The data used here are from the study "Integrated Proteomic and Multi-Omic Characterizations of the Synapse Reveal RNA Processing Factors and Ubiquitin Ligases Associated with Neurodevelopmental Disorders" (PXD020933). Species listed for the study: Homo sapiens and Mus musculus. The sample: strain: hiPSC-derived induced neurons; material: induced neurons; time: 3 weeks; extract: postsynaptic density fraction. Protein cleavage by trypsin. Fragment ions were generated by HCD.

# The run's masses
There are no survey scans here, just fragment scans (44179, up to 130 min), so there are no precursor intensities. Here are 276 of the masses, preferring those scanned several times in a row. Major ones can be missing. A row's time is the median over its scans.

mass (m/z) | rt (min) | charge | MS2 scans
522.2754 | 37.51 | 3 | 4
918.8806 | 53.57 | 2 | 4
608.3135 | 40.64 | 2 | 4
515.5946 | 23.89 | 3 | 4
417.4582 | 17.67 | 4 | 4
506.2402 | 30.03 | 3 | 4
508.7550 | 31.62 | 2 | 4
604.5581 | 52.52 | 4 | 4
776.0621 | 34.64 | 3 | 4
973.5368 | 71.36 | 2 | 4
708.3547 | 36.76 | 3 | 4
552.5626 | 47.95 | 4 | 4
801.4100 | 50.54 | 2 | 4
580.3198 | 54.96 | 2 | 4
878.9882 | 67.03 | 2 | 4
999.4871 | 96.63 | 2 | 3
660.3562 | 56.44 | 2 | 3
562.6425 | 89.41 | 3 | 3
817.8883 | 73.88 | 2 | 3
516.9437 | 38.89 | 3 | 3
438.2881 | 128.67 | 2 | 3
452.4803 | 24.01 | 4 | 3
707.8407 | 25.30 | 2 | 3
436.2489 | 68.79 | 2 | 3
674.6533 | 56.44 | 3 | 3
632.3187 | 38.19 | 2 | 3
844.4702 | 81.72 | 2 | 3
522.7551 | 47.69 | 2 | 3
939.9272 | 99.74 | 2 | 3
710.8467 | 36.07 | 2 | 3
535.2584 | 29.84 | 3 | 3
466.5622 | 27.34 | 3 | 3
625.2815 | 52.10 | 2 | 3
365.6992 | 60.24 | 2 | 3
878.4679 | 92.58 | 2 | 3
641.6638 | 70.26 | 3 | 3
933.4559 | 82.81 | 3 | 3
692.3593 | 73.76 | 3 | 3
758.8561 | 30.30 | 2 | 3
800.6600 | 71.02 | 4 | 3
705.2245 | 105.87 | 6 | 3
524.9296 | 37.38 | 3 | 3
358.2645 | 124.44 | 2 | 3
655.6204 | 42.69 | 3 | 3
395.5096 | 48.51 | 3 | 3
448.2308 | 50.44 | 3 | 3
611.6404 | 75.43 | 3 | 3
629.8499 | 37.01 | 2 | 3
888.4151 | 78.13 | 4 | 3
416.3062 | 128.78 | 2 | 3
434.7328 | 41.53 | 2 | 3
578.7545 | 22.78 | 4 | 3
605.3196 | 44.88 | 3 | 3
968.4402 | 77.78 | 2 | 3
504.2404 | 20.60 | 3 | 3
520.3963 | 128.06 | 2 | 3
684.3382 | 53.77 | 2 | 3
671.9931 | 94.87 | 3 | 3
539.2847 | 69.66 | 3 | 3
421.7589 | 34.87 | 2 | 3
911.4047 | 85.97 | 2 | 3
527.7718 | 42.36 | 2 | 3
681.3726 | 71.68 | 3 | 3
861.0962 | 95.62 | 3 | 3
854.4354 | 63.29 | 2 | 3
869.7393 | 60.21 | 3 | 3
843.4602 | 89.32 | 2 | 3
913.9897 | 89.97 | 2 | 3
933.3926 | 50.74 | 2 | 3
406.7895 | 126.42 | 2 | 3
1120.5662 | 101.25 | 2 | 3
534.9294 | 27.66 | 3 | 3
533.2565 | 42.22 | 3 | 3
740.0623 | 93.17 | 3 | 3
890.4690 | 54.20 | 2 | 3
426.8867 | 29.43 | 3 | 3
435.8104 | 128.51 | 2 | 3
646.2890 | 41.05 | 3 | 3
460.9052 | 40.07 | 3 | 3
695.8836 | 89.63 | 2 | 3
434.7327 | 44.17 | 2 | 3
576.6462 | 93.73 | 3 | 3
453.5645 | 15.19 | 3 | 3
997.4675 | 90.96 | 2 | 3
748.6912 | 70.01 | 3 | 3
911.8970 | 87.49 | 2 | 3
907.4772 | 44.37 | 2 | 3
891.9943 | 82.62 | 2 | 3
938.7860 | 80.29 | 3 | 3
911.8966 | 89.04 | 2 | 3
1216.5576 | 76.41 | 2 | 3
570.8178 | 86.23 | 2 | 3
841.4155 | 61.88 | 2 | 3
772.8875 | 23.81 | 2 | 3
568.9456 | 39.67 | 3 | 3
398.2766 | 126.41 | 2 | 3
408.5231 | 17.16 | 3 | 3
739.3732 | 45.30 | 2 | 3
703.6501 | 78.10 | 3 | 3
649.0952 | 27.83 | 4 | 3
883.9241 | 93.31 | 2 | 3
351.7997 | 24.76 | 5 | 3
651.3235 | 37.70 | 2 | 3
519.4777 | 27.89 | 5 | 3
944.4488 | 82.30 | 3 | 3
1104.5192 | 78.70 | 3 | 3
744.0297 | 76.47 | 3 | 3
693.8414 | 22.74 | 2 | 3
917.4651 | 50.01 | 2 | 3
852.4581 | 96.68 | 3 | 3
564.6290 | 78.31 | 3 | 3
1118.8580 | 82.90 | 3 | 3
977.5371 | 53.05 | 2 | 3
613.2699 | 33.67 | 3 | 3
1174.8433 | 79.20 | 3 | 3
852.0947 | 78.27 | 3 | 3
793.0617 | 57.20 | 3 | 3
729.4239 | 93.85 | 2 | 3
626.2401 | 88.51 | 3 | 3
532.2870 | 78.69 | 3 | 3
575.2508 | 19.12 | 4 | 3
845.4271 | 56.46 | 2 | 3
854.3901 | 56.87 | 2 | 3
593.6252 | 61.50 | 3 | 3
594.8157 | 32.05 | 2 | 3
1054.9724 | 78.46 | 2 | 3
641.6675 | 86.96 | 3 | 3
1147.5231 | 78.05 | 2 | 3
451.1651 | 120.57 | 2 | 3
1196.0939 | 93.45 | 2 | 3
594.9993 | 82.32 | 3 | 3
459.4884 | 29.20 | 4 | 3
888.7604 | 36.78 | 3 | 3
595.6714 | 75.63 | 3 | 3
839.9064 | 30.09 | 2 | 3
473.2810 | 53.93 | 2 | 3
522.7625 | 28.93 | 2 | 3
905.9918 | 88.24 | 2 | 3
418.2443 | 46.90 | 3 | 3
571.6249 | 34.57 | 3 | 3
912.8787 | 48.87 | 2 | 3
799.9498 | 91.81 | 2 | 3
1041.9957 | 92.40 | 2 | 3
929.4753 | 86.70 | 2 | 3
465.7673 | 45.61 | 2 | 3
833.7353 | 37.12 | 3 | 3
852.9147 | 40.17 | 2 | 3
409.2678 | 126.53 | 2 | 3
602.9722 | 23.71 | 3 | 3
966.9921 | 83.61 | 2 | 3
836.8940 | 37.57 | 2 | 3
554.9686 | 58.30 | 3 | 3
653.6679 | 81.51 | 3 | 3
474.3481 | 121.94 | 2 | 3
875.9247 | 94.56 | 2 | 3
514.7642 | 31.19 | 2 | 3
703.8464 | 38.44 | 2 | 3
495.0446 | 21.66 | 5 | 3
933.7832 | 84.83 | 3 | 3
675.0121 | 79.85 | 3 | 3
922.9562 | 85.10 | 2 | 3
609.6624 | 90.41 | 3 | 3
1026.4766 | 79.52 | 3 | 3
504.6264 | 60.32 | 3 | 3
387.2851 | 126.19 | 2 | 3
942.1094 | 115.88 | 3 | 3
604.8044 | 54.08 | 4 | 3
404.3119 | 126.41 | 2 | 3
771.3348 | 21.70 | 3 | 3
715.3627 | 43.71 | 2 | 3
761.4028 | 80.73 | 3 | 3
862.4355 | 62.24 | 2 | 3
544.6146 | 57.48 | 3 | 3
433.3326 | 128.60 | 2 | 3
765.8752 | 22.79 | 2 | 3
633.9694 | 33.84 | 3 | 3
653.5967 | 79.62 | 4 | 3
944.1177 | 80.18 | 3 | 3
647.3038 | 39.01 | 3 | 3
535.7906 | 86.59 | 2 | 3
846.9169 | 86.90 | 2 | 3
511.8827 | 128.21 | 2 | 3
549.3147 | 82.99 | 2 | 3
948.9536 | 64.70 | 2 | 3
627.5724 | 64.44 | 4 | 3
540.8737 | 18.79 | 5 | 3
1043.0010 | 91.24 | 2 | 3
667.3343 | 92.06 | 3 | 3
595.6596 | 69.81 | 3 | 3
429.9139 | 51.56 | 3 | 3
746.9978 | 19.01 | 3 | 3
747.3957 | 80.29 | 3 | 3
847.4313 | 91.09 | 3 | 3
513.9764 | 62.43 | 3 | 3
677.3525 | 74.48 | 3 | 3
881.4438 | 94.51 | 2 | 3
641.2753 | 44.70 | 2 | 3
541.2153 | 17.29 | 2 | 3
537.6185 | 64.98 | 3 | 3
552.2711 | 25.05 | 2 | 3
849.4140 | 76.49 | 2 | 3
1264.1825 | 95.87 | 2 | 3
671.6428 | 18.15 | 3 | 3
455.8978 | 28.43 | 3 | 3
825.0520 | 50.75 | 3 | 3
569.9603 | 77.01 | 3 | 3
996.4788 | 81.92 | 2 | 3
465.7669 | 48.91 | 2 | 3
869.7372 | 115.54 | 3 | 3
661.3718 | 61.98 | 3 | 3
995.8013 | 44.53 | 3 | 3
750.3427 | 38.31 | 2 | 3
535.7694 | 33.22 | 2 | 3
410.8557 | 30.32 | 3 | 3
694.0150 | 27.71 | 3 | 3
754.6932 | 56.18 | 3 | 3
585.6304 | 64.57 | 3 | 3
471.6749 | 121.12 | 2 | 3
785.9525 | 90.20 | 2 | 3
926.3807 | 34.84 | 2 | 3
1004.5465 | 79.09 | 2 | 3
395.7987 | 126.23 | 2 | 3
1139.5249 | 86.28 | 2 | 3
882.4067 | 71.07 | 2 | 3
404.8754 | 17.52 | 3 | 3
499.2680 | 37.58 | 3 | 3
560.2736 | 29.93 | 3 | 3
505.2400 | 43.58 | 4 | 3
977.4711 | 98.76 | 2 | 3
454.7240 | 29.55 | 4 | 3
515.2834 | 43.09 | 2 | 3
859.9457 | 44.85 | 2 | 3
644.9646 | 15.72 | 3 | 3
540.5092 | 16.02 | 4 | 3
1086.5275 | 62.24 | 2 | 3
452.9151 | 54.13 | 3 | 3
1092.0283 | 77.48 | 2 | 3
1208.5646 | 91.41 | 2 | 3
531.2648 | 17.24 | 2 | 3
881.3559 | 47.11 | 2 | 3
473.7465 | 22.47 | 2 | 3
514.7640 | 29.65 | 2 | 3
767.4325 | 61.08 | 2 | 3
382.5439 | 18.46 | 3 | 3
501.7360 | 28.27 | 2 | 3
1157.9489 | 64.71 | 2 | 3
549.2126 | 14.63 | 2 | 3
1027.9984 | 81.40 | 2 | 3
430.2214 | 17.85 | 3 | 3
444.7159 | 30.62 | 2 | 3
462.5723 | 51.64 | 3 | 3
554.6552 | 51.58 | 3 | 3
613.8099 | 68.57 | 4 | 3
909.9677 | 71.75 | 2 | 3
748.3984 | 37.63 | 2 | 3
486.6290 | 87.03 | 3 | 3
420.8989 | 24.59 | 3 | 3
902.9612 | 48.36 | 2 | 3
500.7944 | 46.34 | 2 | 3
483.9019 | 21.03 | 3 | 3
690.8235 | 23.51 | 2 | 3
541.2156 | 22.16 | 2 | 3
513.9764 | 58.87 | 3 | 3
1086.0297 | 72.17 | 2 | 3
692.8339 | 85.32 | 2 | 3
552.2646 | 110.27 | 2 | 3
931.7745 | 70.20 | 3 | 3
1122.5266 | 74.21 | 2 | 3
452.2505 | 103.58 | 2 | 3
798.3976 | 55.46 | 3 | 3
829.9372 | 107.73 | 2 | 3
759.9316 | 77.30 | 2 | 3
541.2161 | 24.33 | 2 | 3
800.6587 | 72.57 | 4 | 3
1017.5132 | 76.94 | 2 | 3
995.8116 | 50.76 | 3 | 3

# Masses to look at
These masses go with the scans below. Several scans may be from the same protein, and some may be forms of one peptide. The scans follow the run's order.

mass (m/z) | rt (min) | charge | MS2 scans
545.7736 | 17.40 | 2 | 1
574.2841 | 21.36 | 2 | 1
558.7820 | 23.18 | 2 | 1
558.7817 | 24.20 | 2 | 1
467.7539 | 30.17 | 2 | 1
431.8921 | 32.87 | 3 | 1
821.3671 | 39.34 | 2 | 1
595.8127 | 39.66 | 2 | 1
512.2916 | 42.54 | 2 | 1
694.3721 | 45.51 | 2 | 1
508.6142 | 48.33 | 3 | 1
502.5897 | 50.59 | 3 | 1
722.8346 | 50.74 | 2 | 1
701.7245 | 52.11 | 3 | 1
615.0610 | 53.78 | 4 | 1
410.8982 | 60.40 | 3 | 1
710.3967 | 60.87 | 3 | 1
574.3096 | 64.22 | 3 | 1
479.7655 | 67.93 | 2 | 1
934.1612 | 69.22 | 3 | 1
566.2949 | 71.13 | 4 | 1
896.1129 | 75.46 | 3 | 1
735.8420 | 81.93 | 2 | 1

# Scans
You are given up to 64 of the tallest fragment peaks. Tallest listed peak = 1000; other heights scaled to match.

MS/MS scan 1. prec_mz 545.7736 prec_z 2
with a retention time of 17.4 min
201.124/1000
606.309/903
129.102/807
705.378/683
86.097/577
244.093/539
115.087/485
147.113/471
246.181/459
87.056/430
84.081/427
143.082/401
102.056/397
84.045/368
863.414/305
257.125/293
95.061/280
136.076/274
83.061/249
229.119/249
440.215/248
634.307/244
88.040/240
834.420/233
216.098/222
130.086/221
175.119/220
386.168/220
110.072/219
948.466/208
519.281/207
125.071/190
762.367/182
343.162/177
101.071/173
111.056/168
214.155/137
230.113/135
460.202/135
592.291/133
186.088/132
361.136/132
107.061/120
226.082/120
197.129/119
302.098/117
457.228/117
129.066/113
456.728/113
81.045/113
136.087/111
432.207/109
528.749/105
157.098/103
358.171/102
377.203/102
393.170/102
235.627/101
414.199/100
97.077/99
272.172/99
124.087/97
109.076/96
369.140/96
Matched peaks: Imm-E-H2O 84.05, Imm-K-NH3 84.08, Imm-N 87.06, Imm-D 88.04, Imm-E 102.06, a2 115.09, b2-H2O 125.07, y1-H2O 129.10, y1-NH3 130.09, b2 143.08, y1 147.11, y2 246.18, b3 257.13, internal NEV 343.16, a4 358.17, internal SSAD 361.14, b4-NH3 369.14, b4 386.17, internal ANEV 414.20, y5 519.28, y6 606.31, y7 705.38, y8 834.42, y9 948.47
Peptide candidates:
- AANEVSSADVK	0.99
From: Limbic system-associated membrane protein (LSAMP, Q13449)

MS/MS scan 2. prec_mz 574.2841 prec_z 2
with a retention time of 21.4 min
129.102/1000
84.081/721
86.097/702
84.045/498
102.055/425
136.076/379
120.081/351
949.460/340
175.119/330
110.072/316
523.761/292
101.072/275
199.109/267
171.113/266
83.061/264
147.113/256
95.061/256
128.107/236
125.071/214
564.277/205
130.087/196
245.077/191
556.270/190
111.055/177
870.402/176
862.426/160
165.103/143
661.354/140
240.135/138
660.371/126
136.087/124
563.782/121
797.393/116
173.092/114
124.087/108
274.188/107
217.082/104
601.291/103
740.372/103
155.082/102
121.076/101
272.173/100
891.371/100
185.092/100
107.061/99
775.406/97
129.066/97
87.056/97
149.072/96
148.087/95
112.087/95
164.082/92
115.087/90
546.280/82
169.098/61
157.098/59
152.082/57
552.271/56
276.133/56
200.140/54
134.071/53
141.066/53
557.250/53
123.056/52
Matched peaks: Imm-E-H2O 84.05, Imm-E 102.06, Imm-R-NH3 112.09, a2 171.11, y1 175.12, b2 199.11, y2 274.19, y10++ 523.76, y6 660.37, y7 775.41, y8 862.43, y9 949.46
Peptide candidates:
- TPSSDGTVEVR	0.99
From: Immunoglobulin superfamily member 21 (IGSF21, Q96ID5)

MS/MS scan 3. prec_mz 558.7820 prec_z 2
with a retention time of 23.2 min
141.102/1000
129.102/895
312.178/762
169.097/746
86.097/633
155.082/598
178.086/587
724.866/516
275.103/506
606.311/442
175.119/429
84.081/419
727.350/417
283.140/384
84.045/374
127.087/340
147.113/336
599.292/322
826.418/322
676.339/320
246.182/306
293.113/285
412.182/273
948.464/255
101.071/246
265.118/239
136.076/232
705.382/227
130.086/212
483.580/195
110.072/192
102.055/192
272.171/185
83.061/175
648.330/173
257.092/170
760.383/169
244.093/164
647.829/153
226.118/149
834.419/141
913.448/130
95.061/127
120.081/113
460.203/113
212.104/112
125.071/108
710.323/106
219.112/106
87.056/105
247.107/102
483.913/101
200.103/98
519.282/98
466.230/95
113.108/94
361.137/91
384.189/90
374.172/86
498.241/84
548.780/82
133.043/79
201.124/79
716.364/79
Against scan 1, the neutral mass is about 26.02 Da heavier. The peaks in common include that scan's y1, y2, y5, y6, y7, y8 and y9. Shifted by that mass: scan 1's b2 to 169.10, b3 to 283.14, b4 to 412.18.
Matched peaks: Imm-E-H2O 84.05, Imm-K-NH3 84.08, Imm-N 87.06, Imm-E 102.06, y1-H2O 129.10, y1-NH3 130.09, a2 141.10, y1 147.11, b2 169.10, y2 246.18, b3 283.14, internal SSAD 361.14, a4 384.19, b4 412.18, y5 519.28, y6 606.31, y7 705.38, y8 834.42, y9 948.46
Peptide candidates:
- [Delta:H(2)C(2)]-AANEVSSADVK	0.85
From: Limbic system-associated membrane protein (LSAMP, Q13449)

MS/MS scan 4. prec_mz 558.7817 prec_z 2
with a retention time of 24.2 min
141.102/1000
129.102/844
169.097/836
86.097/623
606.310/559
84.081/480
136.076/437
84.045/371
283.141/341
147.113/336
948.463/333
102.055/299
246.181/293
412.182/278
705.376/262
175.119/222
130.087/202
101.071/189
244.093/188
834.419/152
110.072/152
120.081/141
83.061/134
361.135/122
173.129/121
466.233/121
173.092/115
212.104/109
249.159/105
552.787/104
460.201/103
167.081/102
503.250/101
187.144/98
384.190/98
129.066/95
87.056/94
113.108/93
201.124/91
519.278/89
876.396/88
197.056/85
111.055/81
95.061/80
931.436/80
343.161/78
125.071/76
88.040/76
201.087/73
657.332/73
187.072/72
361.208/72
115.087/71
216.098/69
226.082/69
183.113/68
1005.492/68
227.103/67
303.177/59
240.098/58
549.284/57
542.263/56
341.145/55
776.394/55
The same precursor as scan 3. The peaks in common include scan 3's b4, y1, y2, y5, y6, y7, y8 and y9.
Matched peaks: Imm-E-H2O 84.05, Imm-K-NH3 84.08, Imm-N 87.06, Imm-D 88.04, Imm-E 102.06, y1-H2O 129.10, y1-NH3 130.09, a2 141.10, y1 147.11, b2 169.10, y2 246.18, b3 283.14, internal NEV 343.16, internal SSAD 361.14, y3 361.21, a4 384.19, b4 412.18, y5 519.28, y6 606.31, y7 705.38, y8 834.42, y9-NH3 931.44, y9 948.46
Peptide candidates:
- [Delta:H(2)C(2)]-AANEVSSADVK	0.85
From: Limbic system-associated membrane protein (LSAMP, Q13449)

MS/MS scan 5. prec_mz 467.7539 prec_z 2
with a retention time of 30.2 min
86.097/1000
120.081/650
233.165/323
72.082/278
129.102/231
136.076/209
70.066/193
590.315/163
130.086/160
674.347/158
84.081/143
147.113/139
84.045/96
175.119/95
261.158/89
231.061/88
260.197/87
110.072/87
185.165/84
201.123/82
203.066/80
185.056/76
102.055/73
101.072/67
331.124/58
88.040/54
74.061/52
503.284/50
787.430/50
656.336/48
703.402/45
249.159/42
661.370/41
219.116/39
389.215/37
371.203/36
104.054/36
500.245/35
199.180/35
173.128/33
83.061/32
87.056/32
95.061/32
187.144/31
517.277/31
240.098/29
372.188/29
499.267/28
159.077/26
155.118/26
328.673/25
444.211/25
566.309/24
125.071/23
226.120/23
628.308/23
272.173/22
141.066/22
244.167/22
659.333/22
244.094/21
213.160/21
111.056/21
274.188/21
Matched peaks: Imm-K-NH3 84.08, Imm-L/I 86.10, y1-H2O 129.10, y1-NH3 130.09, y1 147.11, y3 261.16, b8-H2O++ 328.67, y6 503.28, y7 590.32, b8-H2O 656.34, b8 674.35, y8 703.40
Peptide candidates:
- SGSLSGGKGGK	0.98
From: Roundabout guidance receptor 2 (Robo2, A0AAQ4VMV1, Mus musculus)

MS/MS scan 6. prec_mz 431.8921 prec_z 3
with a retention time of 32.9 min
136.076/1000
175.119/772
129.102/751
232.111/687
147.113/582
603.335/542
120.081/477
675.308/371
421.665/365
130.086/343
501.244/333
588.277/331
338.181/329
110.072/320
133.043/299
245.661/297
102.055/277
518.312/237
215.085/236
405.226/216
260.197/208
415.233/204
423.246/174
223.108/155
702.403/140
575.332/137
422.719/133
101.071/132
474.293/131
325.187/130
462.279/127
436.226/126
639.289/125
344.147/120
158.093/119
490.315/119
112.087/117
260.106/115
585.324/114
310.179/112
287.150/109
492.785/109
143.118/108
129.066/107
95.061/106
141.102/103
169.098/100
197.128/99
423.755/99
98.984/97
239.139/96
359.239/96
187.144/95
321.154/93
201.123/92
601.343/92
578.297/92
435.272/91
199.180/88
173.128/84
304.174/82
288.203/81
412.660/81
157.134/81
Matched peaks: Imm-R-NH3 112.09, Imm-F 120.08, Imm-Y 136.08, y1-NH3 158.09, y1 175.12, b2-NH3 287.15, b2 304.17, b5++ 310.18, y2-NH3 321.15, y2 338.18, b3 405.23, y7-H2O++ 436.23, a4 490.32, y3 501.24, b4 518.31, y4 588.28, b5-H2O 601.34, y5 675.31
Peptide candidates:
- FRTITSSYYR	0.99
From: Ras-related protein Rab-1A (RAB1A, P62820) (or a close relative)

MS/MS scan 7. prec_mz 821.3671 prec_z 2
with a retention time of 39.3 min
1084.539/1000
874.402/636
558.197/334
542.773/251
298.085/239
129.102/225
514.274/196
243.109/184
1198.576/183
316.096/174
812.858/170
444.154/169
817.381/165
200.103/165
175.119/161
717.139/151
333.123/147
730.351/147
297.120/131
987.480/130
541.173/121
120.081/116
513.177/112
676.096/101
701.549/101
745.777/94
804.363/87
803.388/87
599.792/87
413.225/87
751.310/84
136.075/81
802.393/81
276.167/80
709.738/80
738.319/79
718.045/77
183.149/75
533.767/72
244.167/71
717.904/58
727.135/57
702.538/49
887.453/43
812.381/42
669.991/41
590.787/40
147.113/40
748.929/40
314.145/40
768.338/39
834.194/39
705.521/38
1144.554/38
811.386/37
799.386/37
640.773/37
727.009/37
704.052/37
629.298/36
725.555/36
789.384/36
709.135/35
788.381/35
Matched peaks: y1 175.12, internal AQ 200.10, internal QN 243.11, y2 276.17, b3-H2O 298.09, internal AQN 314.15, b3 316.10, y3 413.23, b4 444.15, y4 514.27, y10-H2O++ 533.77, b5-NH3 541.17, y10++ 542.77, b5 558.20, y11-H2O++ 590.79, y11++ 599.79, y5 629.30, y6 730.35, b7-NH3 751.31, b7 768.34, precursor-NH3++ 812.86, y7 817.38, y8 874.40, y9 987.48, y10 1084.54, y11 1198.58
Peptide candidates:
- C[Pyro-carbamidomethyl]TAQNPLGSTDTHTR	0.70
From: Immunoglobulin superfamily member 21 (IGSF21, Q96ID5), if the peptide is right

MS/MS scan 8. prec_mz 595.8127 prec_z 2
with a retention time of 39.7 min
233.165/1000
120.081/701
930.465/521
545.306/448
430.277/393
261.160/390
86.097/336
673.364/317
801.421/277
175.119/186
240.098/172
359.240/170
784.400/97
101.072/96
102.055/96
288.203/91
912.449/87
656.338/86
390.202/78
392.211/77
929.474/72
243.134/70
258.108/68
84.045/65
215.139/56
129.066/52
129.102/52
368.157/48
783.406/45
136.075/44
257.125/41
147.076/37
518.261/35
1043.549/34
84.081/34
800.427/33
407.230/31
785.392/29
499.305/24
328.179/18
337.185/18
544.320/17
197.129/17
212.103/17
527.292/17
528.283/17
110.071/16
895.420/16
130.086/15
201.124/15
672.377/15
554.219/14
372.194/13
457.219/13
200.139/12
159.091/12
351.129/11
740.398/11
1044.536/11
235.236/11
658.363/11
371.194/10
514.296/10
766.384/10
Matched peaks: Imm-E-H2O 84.05, Imm-L/I 86.10, Imm-Q 101.07, Imm-E 102.06, Imm-F 120.08, y1 175.12, internal LE-CO 215.14, a2 233.17, internal EQ-H2O 240.10, internal LE 243.13, internal QQ 257.13, internal EQ 258.11, b2 261.16, y2 288.20, y5-H2O++ 328.18, y5++ 337.19, internal LEQ 371.19, b3-H2O 372.19, b3 390.20, y6-H2O++ 392.21, y7-NH3++ 457.22, b4 518.26, y4-NH3 527.29, y4 544.32, y5-NH3 656.34, y5 673.36, y6-H2O 783.41, y6-NH3 784.40, y6 801.42, y7-H2O 912.45, y7 930.47, y8 1043.55
Peptide candidates:
- FLEQEQQLR	0.70

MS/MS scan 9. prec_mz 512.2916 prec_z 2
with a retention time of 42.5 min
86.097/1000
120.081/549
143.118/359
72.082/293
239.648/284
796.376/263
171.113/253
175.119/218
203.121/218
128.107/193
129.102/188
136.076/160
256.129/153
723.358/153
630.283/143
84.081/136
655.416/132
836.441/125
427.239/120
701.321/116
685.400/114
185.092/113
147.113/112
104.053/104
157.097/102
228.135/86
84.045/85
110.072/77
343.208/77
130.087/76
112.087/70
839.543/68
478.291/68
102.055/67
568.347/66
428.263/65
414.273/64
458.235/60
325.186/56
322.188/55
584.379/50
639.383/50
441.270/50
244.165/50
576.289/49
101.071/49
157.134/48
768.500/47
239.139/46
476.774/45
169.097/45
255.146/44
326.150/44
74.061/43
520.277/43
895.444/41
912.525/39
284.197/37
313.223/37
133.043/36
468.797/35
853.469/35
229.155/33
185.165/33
Matched peaks: Imm-V 72.08, Imm-L/I 86.10, Imm-R-NH3 112.09, Imm-F 120.08, a2 143.12, b2 171.11, y1 175.12, b3 284.20, y2 322.19, y6++ 427.24, y7++ 476.77, y3 478.29, y4-NH3 576.29, y5-NH3 723.36, y6-NH3 836.44, y6 853.47
Peptide candidates:
- AVIFDRFR	0.99
From: Prohibitin 1 (PHB1, P35232)

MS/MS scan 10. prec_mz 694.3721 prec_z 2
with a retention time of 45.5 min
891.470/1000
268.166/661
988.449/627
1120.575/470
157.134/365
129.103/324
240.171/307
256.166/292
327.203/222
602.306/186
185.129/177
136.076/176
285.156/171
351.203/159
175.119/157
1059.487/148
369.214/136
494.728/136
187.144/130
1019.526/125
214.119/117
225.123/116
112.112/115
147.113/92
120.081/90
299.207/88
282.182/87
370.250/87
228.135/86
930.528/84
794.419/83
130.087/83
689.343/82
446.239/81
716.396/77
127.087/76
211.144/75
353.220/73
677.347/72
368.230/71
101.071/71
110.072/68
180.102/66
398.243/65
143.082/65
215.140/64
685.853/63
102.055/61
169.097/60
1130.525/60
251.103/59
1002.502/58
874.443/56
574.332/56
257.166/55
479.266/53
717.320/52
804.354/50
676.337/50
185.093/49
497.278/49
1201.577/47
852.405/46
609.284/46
Matched peaks: Imm-Q 101.07, a1 112.11, Imm-Y 136.08, y1 175.12, internal TL-CO 187.14, internal TL 215.14, a2 240.17, b2 268.17, b3-H2O 351.20, b3 369.21, y8++ 446.24, b4-H2O 479.27, b4 497.28, y5 574.33, precursor-NH3++ 685.85, y7 794.42, y8-NH3 874.44, y8 891.47, y9-NH3 1002.50, y9 1019.53, y10 1120.58
Peptide candidates:
- [Delta:H(2)C(2)]-IQTQPGYANTLR	0.85
From: Solute carrier family 25 member 3 (SLC25A3, Q00325)

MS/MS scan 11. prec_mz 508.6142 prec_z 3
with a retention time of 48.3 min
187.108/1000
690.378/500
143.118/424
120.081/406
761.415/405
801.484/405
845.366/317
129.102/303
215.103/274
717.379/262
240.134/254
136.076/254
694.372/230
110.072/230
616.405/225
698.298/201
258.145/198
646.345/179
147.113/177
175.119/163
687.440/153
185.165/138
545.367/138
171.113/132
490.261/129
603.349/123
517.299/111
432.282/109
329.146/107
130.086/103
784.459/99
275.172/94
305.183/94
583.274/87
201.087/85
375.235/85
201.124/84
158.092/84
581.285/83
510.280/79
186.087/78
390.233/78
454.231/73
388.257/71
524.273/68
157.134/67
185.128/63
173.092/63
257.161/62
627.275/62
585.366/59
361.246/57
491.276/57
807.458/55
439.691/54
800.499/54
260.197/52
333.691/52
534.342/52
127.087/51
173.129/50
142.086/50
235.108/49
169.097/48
Matched peaks: Imm-H 110.07, y1-H2O 129.10, y1-NH3 130.09, y1 147.11, y2-H2O 257.16, y2-NH3 258.15, y2 275.17, y3 388.26, y4 517.30, b4 524.27, y5 646.35, b6 694.37, y6 717.38, b7 807.46
Peptide candidates:
- ILHC[Carbamidomethyl]LGLAEEIQK	0.99
From: Biliverdin reductase A (BLVRA, P53004)
Probably mixed in: GLFDEYGSK [z=2] - b2 171.11, y4 454.23, y5 583.27, y6 698.30, y7 845.37

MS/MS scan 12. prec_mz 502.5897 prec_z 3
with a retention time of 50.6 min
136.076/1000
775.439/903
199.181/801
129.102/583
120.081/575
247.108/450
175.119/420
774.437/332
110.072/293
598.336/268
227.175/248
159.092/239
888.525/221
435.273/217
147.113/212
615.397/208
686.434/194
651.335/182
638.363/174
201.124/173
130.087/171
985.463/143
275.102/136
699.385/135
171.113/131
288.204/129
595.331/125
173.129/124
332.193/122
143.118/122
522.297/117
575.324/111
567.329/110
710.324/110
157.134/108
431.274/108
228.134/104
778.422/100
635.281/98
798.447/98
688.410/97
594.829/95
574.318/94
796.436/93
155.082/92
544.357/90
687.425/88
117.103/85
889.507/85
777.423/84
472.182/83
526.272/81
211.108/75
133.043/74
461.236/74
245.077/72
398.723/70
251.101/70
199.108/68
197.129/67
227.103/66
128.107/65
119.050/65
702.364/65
Matched peaks: Imm-H 110.07, Imm-F 120.08, Imm-Y 136.08, Imm-W 159.09, y1 175.12, y2 288.20, y6++ 398.72, y3 435.27, y4 598.34, y11-H2O++ 651.34, y5 699.39, b6 710.32, y6-H2O 778.42, y6 796.44
Peptide candidates:
- WVHSAEPTYFLR	0.99
From: Immunoglobulin superfamily member 21 (IGSF21, Q96ID5)
Probably mixed in: VQVERDGLAEDLAALKQR [z=4] - b2 228.13, y3 431.27, y4 544.36, y5 615.40, y6 686.43

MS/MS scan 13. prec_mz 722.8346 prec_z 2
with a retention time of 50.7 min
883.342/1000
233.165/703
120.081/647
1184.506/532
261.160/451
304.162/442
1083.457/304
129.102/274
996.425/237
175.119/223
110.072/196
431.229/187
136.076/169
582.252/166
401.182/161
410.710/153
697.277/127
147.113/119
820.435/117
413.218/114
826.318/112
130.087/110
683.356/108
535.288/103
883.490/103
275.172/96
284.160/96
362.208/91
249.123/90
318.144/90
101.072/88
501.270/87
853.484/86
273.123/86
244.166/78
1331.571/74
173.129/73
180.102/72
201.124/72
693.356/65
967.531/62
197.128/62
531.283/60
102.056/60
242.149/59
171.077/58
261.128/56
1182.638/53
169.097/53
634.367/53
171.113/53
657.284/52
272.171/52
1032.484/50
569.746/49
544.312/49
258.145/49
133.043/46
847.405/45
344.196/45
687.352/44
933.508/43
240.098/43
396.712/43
Matched peaks: Imm-E 102.06, Imm-F 120.08, Imm-Y 136.08, internal IG 171.11, internal SI-CO 173.13, y1 175.12, internal SI 201.12, a2 233.17, internal FT 249.12, internal SIG 258.15, b2 261.16, y2 304.16, b3-H2O 344.20, b3 362.21, y3-H2O 401.18, b4-H2O 431.23, b5-H2O 544.31, y4 582.25, y11-H2O++ 657.28, y5 697.28, y6 826.32, y7 883.34, y8 996.43, y9 1083.46, y10 1184.51, y11 1331.57
Peptide candidates:
- IFTSIGEDYDER	0.99
From: Prohibitin 1 (PHB1, P35232)

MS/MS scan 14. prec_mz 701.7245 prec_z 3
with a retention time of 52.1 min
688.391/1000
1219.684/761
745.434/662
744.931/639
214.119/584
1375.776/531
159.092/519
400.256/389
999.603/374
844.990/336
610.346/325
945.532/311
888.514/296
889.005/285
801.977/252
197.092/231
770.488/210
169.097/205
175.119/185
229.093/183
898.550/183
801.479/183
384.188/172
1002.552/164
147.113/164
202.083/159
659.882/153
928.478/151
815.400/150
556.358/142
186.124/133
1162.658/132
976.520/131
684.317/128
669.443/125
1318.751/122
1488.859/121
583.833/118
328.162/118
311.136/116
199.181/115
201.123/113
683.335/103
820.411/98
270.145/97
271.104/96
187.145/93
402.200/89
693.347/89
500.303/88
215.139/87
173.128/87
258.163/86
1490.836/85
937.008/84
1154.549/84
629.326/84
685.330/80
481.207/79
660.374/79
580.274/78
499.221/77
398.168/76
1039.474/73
Matched peaks: y1 147.11, internal SL-CO 173.13, a2 186.12, internal TL-CO 187.15, b2-NH3 197.09, internal SL 201.12, internal NS 202.08, b2 214.12, internal TL 215.14, internal NN 229.09, b3-NH3 311.14, b3 328.16, b4-NH3 398.17, y4 400.26, internal NSSL 402.20, y9++ 500.30, y5 556.36, y11++ 610.35, y12++ 659.88, y6 669.44, y13++ 688.39, y14++ 744.93, y14++ iso1 745.43, y7 770.49, y15++ 801.48, y15++ iso1 801.98, y16++ 844.99, y17++ 888.51, y8 898.55, y18-NH3++ 937.01, y18++ 945.53, y9 999.60, y19++ 1002.55, y10 1162.66, y11 1219.68, y12 1318.75, y13 1375.78, y14 1488.86
Peptide candidates:
- VNNSSLIGVGYTQTLRPGVK	0.99
From: Non-selective voltage-gated ion channel VDAC2 (VDAC2, P45880)

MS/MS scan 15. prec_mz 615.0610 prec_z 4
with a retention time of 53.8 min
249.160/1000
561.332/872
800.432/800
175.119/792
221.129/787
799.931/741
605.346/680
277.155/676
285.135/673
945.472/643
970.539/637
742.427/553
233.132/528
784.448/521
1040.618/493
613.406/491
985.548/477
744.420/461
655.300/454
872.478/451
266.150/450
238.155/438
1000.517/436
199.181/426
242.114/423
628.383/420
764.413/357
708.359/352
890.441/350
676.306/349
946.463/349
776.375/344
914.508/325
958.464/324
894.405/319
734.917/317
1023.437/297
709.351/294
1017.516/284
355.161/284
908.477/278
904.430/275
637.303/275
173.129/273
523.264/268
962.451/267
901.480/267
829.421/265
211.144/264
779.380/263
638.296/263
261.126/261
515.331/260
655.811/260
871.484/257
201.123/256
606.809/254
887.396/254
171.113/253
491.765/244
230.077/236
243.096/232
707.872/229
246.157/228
Matched peaks: nothing assigned
Peptide candidates: no confident match

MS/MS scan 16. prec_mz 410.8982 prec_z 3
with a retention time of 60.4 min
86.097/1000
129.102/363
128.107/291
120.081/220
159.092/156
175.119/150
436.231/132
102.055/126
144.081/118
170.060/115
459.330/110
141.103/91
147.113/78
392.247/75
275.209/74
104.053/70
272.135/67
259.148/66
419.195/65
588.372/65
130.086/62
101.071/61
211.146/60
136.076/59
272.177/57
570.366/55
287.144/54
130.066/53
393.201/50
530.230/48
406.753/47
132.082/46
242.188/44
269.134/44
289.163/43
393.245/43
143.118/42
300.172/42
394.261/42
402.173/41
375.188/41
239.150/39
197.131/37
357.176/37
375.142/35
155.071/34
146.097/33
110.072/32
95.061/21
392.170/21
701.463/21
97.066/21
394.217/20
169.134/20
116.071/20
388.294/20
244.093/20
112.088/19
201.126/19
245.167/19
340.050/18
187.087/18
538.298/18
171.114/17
Matched peaks: Imm-L/I 86.10, Imm-Q 101.07, Imm-E 102.06, Imm-M 104.05, a1 128.11, y1-H2O 129.10, y1-NH3 130.09, y1 147.11, internal LK 242.19, internal DQ 244.09, a2 259.15, b2-H2O 269.13, y2 275.21, b2 287.14, internal DQL 357.18, y3 388.29, b3 402.17, y7-NH3++ 406.75, y4 459.33, b4 530.23, y9++ 538.30, y5-H2O 570.37, y5 588.37, y6 701.46
Peptide candidates:
- [Acetyl]-LMDQLEALKK	0.90
From: Vacuolar protein sorting-associated protein VTA1 homolog (VTA1, Q9NP79)

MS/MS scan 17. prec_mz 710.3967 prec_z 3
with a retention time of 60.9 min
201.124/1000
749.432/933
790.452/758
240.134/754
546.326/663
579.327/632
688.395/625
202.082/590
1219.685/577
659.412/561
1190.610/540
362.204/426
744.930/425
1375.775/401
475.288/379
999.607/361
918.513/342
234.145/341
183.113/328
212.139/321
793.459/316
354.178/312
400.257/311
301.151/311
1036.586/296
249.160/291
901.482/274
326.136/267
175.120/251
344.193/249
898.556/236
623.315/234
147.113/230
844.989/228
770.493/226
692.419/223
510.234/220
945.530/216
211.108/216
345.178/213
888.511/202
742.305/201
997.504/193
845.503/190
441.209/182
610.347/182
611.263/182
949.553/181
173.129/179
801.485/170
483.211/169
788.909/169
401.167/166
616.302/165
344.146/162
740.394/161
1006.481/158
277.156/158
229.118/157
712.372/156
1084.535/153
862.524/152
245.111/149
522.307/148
Relative to scan 14, the neutral mass is about 26.02 Da heavier. Shared peaks include that scan's y11++, y13, y13++, y14++, y15++, y16++, y17++ and y18++. Shifted by that mass: that scan's b2 to 240.13, b3 to 354.18.
Matched peaks: y1 147.11, a2 212.14, b2 240.13, b3 354.18, y4 400.26, b4 441.21, b5-H2O 510.23, y11++ 610.35, b6-H2O 623.32, y13++ 688.40, y14++ 744.93, y7 770.49, y15++ 801.49, y16++ 844.99, y17++ 888.51, y8 898.56, y18++ 945.53, y9 999.61, y11 1219.69, y13 1375.78
Peptide candidates:
- [Delta:H(2)C(2)]-VNNSSLIGVGYTQTLRPGVK	0.80
From: Non-selective voltage-gated ion channel VDAC2 (VDAC2, P45880), if the peptide is right

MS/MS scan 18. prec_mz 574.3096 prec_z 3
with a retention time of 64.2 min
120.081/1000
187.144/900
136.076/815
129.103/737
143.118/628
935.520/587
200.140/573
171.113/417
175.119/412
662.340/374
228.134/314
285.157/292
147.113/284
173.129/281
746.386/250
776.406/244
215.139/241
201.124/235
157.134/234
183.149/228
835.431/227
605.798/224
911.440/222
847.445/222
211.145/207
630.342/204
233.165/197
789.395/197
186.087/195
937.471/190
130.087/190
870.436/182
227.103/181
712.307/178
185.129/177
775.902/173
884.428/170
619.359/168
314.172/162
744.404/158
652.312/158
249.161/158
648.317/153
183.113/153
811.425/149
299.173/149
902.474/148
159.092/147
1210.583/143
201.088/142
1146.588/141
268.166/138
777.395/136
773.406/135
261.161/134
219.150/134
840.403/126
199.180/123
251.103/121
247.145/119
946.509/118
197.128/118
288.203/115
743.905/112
Matched peaks: Imm-F 120.08, a2 143.12, b2 171.11, y1 175.12, b3 285.16, internal ANI 299.17, internal IAE 314.17, y10++ 605.80, y11-CH4SO++ 630.34, y11++ 662.34, y5 712.31, y13-CH4SO++ 743.91, y13-CH4SO++ iso1 744.40, y13++ 775.90, y6-CH4SO 776.41, y14++ 811.43, y6 840.40, y7-CH4SO 847.45, y7 911.44, y8-CH4SO 946.51, y10-CH4SO 1146.59, y10 1210.58
Peptide candidates:
- VANIIAEVAKNEFM[Oxidation]R	0.99
From: Rap1 GTPase-GDP dissociation stimulator 1 (RAP1GDS1, P52306)

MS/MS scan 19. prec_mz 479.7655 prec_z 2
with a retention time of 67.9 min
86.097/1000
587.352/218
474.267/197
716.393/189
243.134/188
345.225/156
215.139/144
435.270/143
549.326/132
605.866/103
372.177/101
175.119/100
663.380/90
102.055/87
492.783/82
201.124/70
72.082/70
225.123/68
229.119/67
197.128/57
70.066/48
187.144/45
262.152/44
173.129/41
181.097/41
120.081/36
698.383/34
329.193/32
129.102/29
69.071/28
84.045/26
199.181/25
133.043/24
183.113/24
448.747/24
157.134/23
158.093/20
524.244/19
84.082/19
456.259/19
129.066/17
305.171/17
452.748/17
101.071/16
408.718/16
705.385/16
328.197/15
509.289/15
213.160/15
Matched peaks: Imm-E-H2O 84.05, Imm-L/I 86.10, a1 102.06, y1-NH3 158.09, y1 175.12, a2 215.14, b2-H2O 225.12, b2 243.13, y3-NH3 328.20, y3 345.23, b3 372.18, y4-H2O 456.26, y4 474.27, y5 587.35, y6-H2O 698.38, y6 716.39
Peptide candidates:
- ELELEGLR	0.95
From: Coiled-coil domain-containing protein 30 (Ccdc30, Q8BVF4, Mus musculus)

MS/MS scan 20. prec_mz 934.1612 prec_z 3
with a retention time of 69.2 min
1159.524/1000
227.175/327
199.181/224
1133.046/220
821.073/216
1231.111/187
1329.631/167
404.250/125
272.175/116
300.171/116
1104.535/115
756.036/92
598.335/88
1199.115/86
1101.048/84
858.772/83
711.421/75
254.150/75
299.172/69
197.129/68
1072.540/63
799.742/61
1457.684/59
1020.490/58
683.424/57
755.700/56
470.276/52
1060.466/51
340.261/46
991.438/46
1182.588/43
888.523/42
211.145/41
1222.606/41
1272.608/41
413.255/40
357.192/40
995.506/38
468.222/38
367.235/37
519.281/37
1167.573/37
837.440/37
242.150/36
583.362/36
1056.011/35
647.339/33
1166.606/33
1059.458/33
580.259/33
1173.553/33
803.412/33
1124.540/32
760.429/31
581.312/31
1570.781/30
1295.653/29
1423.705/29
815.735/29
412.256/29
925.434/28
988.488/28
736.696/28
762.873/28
Matched peaks: a2 199.18, b2 227.18, internal PVG 254.15, b3 340.26, internal LPVG 367.24, y4 404.25, y5 519.28, y6 647.34, y7 760.43, y23+++ 821.07, y24+++ 858.77, y8 888.52, y18-CH4SO++ 988.49, y18++ 1020.49, y19++ 1056.01, y20-CH4SO++ 1072.54, y21-CH4SO++ 1101.05, y20++ 1104.54, y21-NH3++ 1124.54, y21++ 1133.05, y10 1166.61, y22++ 1182.59, b22++ 1199.12, y23-NH3++ 1222.61, y23++ 1231.11, y12 1423.71
Peptide candidates:
- LILPVGPAGGNQM[Oxidation]LEQYDKLQDGSIK	0.99
From: Protein-L-isoaspartate(D-aspartate) O-methyltransferase (PCMT1, P22061)

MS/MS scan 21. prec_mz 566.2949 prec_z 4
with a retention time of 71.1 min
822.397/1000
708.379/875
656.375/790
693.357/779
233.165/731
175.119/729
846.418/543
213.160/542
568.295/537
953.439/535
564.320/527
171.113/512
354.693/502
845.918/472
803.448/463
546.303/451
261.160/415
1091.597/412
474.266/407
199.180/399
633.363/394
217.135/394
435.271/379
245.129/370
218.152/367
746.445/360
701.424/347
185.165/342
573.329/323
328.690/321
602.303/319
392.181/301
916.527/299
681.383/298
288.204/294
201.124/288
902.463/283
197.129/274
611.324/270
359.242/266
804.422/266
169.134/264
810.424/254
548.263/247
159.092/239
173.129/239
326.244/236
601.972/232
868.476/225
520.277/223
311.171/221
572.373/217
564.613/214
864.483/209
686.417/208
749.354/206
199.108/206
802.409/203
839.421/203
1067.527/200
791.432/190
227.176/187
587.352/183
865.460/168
Matched peaks: a2 171.11, y1 175.12, b2 199.11, y6++ 354.69, y3 359.24, y4 474.27, internal YKDL 520.28, y16+++ 601.97, y16+++ iso1 602.30, y5 611.32, y6 708.38, y14++ 802.41, y7-NH3 822.40, y7 839.42, y15++ 845.92, y15++ iso1 846.42, y16++ 902.46, b10 1067.53
Peptide candidates:
- TPFLLSGTSYKDLMPHDLAR	0.99
From: Trifunctional enzyme subunit beta, mitochondrial (HADHB, P55084)

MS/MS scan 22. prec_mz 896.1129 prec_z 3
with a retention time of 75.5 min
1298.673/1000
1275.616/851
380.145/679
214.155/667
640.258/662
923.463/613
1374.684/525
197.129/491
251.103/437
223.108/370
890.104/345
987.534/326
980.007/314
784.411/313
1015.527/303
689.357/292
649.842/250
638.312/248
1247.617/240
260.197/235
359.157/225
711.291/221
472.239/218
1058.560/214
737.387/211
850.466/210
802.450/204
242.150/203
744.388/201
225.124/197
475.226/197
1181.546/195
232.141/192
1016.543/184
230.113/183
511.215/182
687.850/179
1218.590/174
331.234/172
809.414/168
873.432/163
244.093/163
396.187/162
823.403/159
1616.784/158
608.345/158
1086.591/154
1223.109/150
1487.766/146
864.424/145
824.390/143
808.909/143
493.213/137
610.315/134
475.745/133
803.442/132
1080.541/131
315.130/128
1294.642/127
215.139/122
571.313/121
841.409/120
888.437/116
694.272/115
Matched peaks: internal IT-H2O 197.13, a2 214.16, internal IT 215.14, b2-NH3 225.12, internal TQ 230.11, b2 242.15, internal NE 244.09, y2 260.20, internal NEA 315.13, y3 331.23, internal TQE 359.16, b4-H2O 396.19, internal ITQE 472.24, b5-NH3 511.22, y5 608.35, y11++ 638.31, b6-NH3 640.26, y12++ 687.85, b7-NH3 711.29, y6 737.39, y13++ 744.39, y14++ 808.91, y14++ iso1 809.41, b8-H2O 823.40, b8-NH3 824.39, b8 841.41, y7 850.47, y15-NH3++ 864.42, precursor-H2O+++ 890.10, y16++ 923.46, y17++ 980.01, y8 987.53, y18++ 1015.53, y9 1058.56, b11-H2O 1181.55, y10 1218.59, y22++ 1223.11, y11 1275.62, b12-H2O 1294.64, y12 1374.68, y13 1487.77
Peptide candidates:
- QLGDNEAITQEIVGC[Carbamidomethyl]AHLENYALK	0.99
From: Vacuolar protein sorting-associated protein VTA1 homolog (VTA1, Q9NP79)

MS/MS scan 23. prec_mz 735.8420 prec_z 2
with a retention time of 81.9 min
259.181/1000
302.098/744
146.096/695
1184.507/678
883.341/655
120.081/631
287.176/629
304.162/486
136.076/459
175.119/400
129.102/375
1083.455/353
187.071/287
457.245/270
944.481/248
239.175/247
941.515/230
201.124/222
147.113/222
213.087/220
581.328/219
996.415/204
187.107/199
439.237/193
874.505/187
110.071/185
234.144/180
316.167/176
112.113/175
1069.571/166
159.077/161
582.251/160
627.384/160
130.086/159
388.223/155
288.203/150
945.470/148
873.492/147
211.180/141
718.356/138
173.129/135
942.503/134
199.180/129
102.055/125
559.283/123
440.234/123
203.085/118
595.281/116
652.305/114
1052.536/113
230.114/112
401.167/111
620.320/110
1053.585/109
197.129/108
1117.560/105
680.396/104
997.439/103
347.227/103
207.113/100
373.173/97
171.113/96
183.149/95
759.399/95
Against scan 13, this peptide measures about 26.01 Da heavier. Recurring here: scan 13's y1, y2, y4, y7, y8, y9 and y10. Moved by the same mass: that scan's b2 to 287.18, b3 to 388.22.
Matched peaks: Imm-E 102.06, a1 112.11, Imm-F 120.08, Imm-Y 136.08, internal GE-CO 159.08, internal IG 171.11, internal SI-CO 173.13, y1 175.12, internal GE 187.07, internal SI 201.12, a2 259.18, b2 287.18, internal GED 302.10, y2 304.16, b3 388.22, b4-H2O 457.25, y4 582.25, y7 883.34, y8 996.42, y9 1083.46, y10 1184.51
Peptide candidates:
- [Delta:H(2)C(2)]-IFTSIGEDYDER	0.80
From: Prohibitin 1 (PHB1, P35232), if the peptide is right

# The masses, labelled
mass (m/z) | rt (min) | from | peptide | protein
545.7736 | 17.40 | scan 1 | AANEVSSADVK | LSAMP
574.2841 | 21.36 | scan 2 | TPSSDGTVEVR | IGSF21
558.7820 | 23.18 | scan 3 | [Delta:H(2)C(2)]-AANEVSSADVK | LSAMP
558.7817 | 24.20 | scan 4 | [Delta:H(2)C(2)]-AANEVSSADVK | LSAMP
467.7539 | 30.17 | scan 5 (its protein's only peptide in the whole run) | SGSLSGGKGGK | Robo2 (rests on one peptide)
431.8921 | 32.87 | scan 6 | FRTITSSYYR | RAB1A (or a close relative)
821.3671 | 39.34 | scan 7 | C[Pyro-carbamidomethyl]TAQNPLGSTDTHTR (uncertain) | IGSF21, if the peptide is right
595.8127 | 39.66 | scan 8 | FLEQEQQLR (uncertain) | -
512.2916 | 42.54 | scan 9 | AVIFDRFR | PHB1
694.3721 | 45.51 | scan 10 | [Delta:H(2)C(2)]-IQTQPGYANTLR | SLC25A3
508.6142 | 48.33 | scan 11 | ILHC[Carbamidomethyl]LGLAEEIQK | BLVRA
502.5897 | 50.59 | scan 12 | WVHSAEPTYFLR | IGSF21
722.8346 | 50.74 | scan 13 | IFTSIGEDYDER | PHB1
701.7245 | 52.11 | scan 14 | VNNSSLIGVGYTQTLRPGVK | VDAC2
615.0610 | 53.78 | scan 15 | no label | -
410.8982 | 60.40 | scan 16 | [Acetyl]-LMDQLEALKK | VTA1
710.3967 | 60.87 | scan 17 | [Delta:H(2)C(2)]-VNNSSLIGVGYTQTLRPGVK (uncertain) | VDAC2, if the peptide is right
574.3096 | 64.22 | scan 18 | VANIIAEVAKNEFM[Oxidation]R | RAP1GDS1
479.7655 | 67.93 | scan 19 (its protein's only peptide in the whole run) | ELELEGLR | Ccdc30 (rests on one peptide)
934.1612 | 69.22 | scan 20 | LILPVGPAGGNQM[Oxidation]LEQYDKLQDGSIK | PCMT1
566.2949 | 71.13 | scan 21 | TPFLLSGTSYKDLMPHDLAR | HADHB
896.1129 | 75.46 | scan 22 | QLGDNEAITQEIVGC[Carbamidomethyl]AHLENYALK | VTA1
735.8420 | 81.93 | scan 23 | [Delta:H(2)C(2)]-IFTSIGEDYDER (uncertain) | PHB1, if the peptide is right

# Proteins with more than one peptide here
- Scans 2 and 12: 2 peptides of Immunoglobulin superfamily member 21 (IGSF21, Q96ID5). These scans cover residues 277-288 and 292-302 of its 467 residues. Scan 7 may belong here too.
- Scans 9 and 13: 2 peptides of Prohibitin 1 (PHB1, P35232). These scans cover residues 36-43 and 106-117 of its 272 residues. Scan 23 may belong here too.
- Scans 16 and 22: 2 peptides of Vacuolar protein sorting-associated protein VTA1 homolog (VTA1, Q9NP79). These scans cover residues 63-96 of its 307 residues.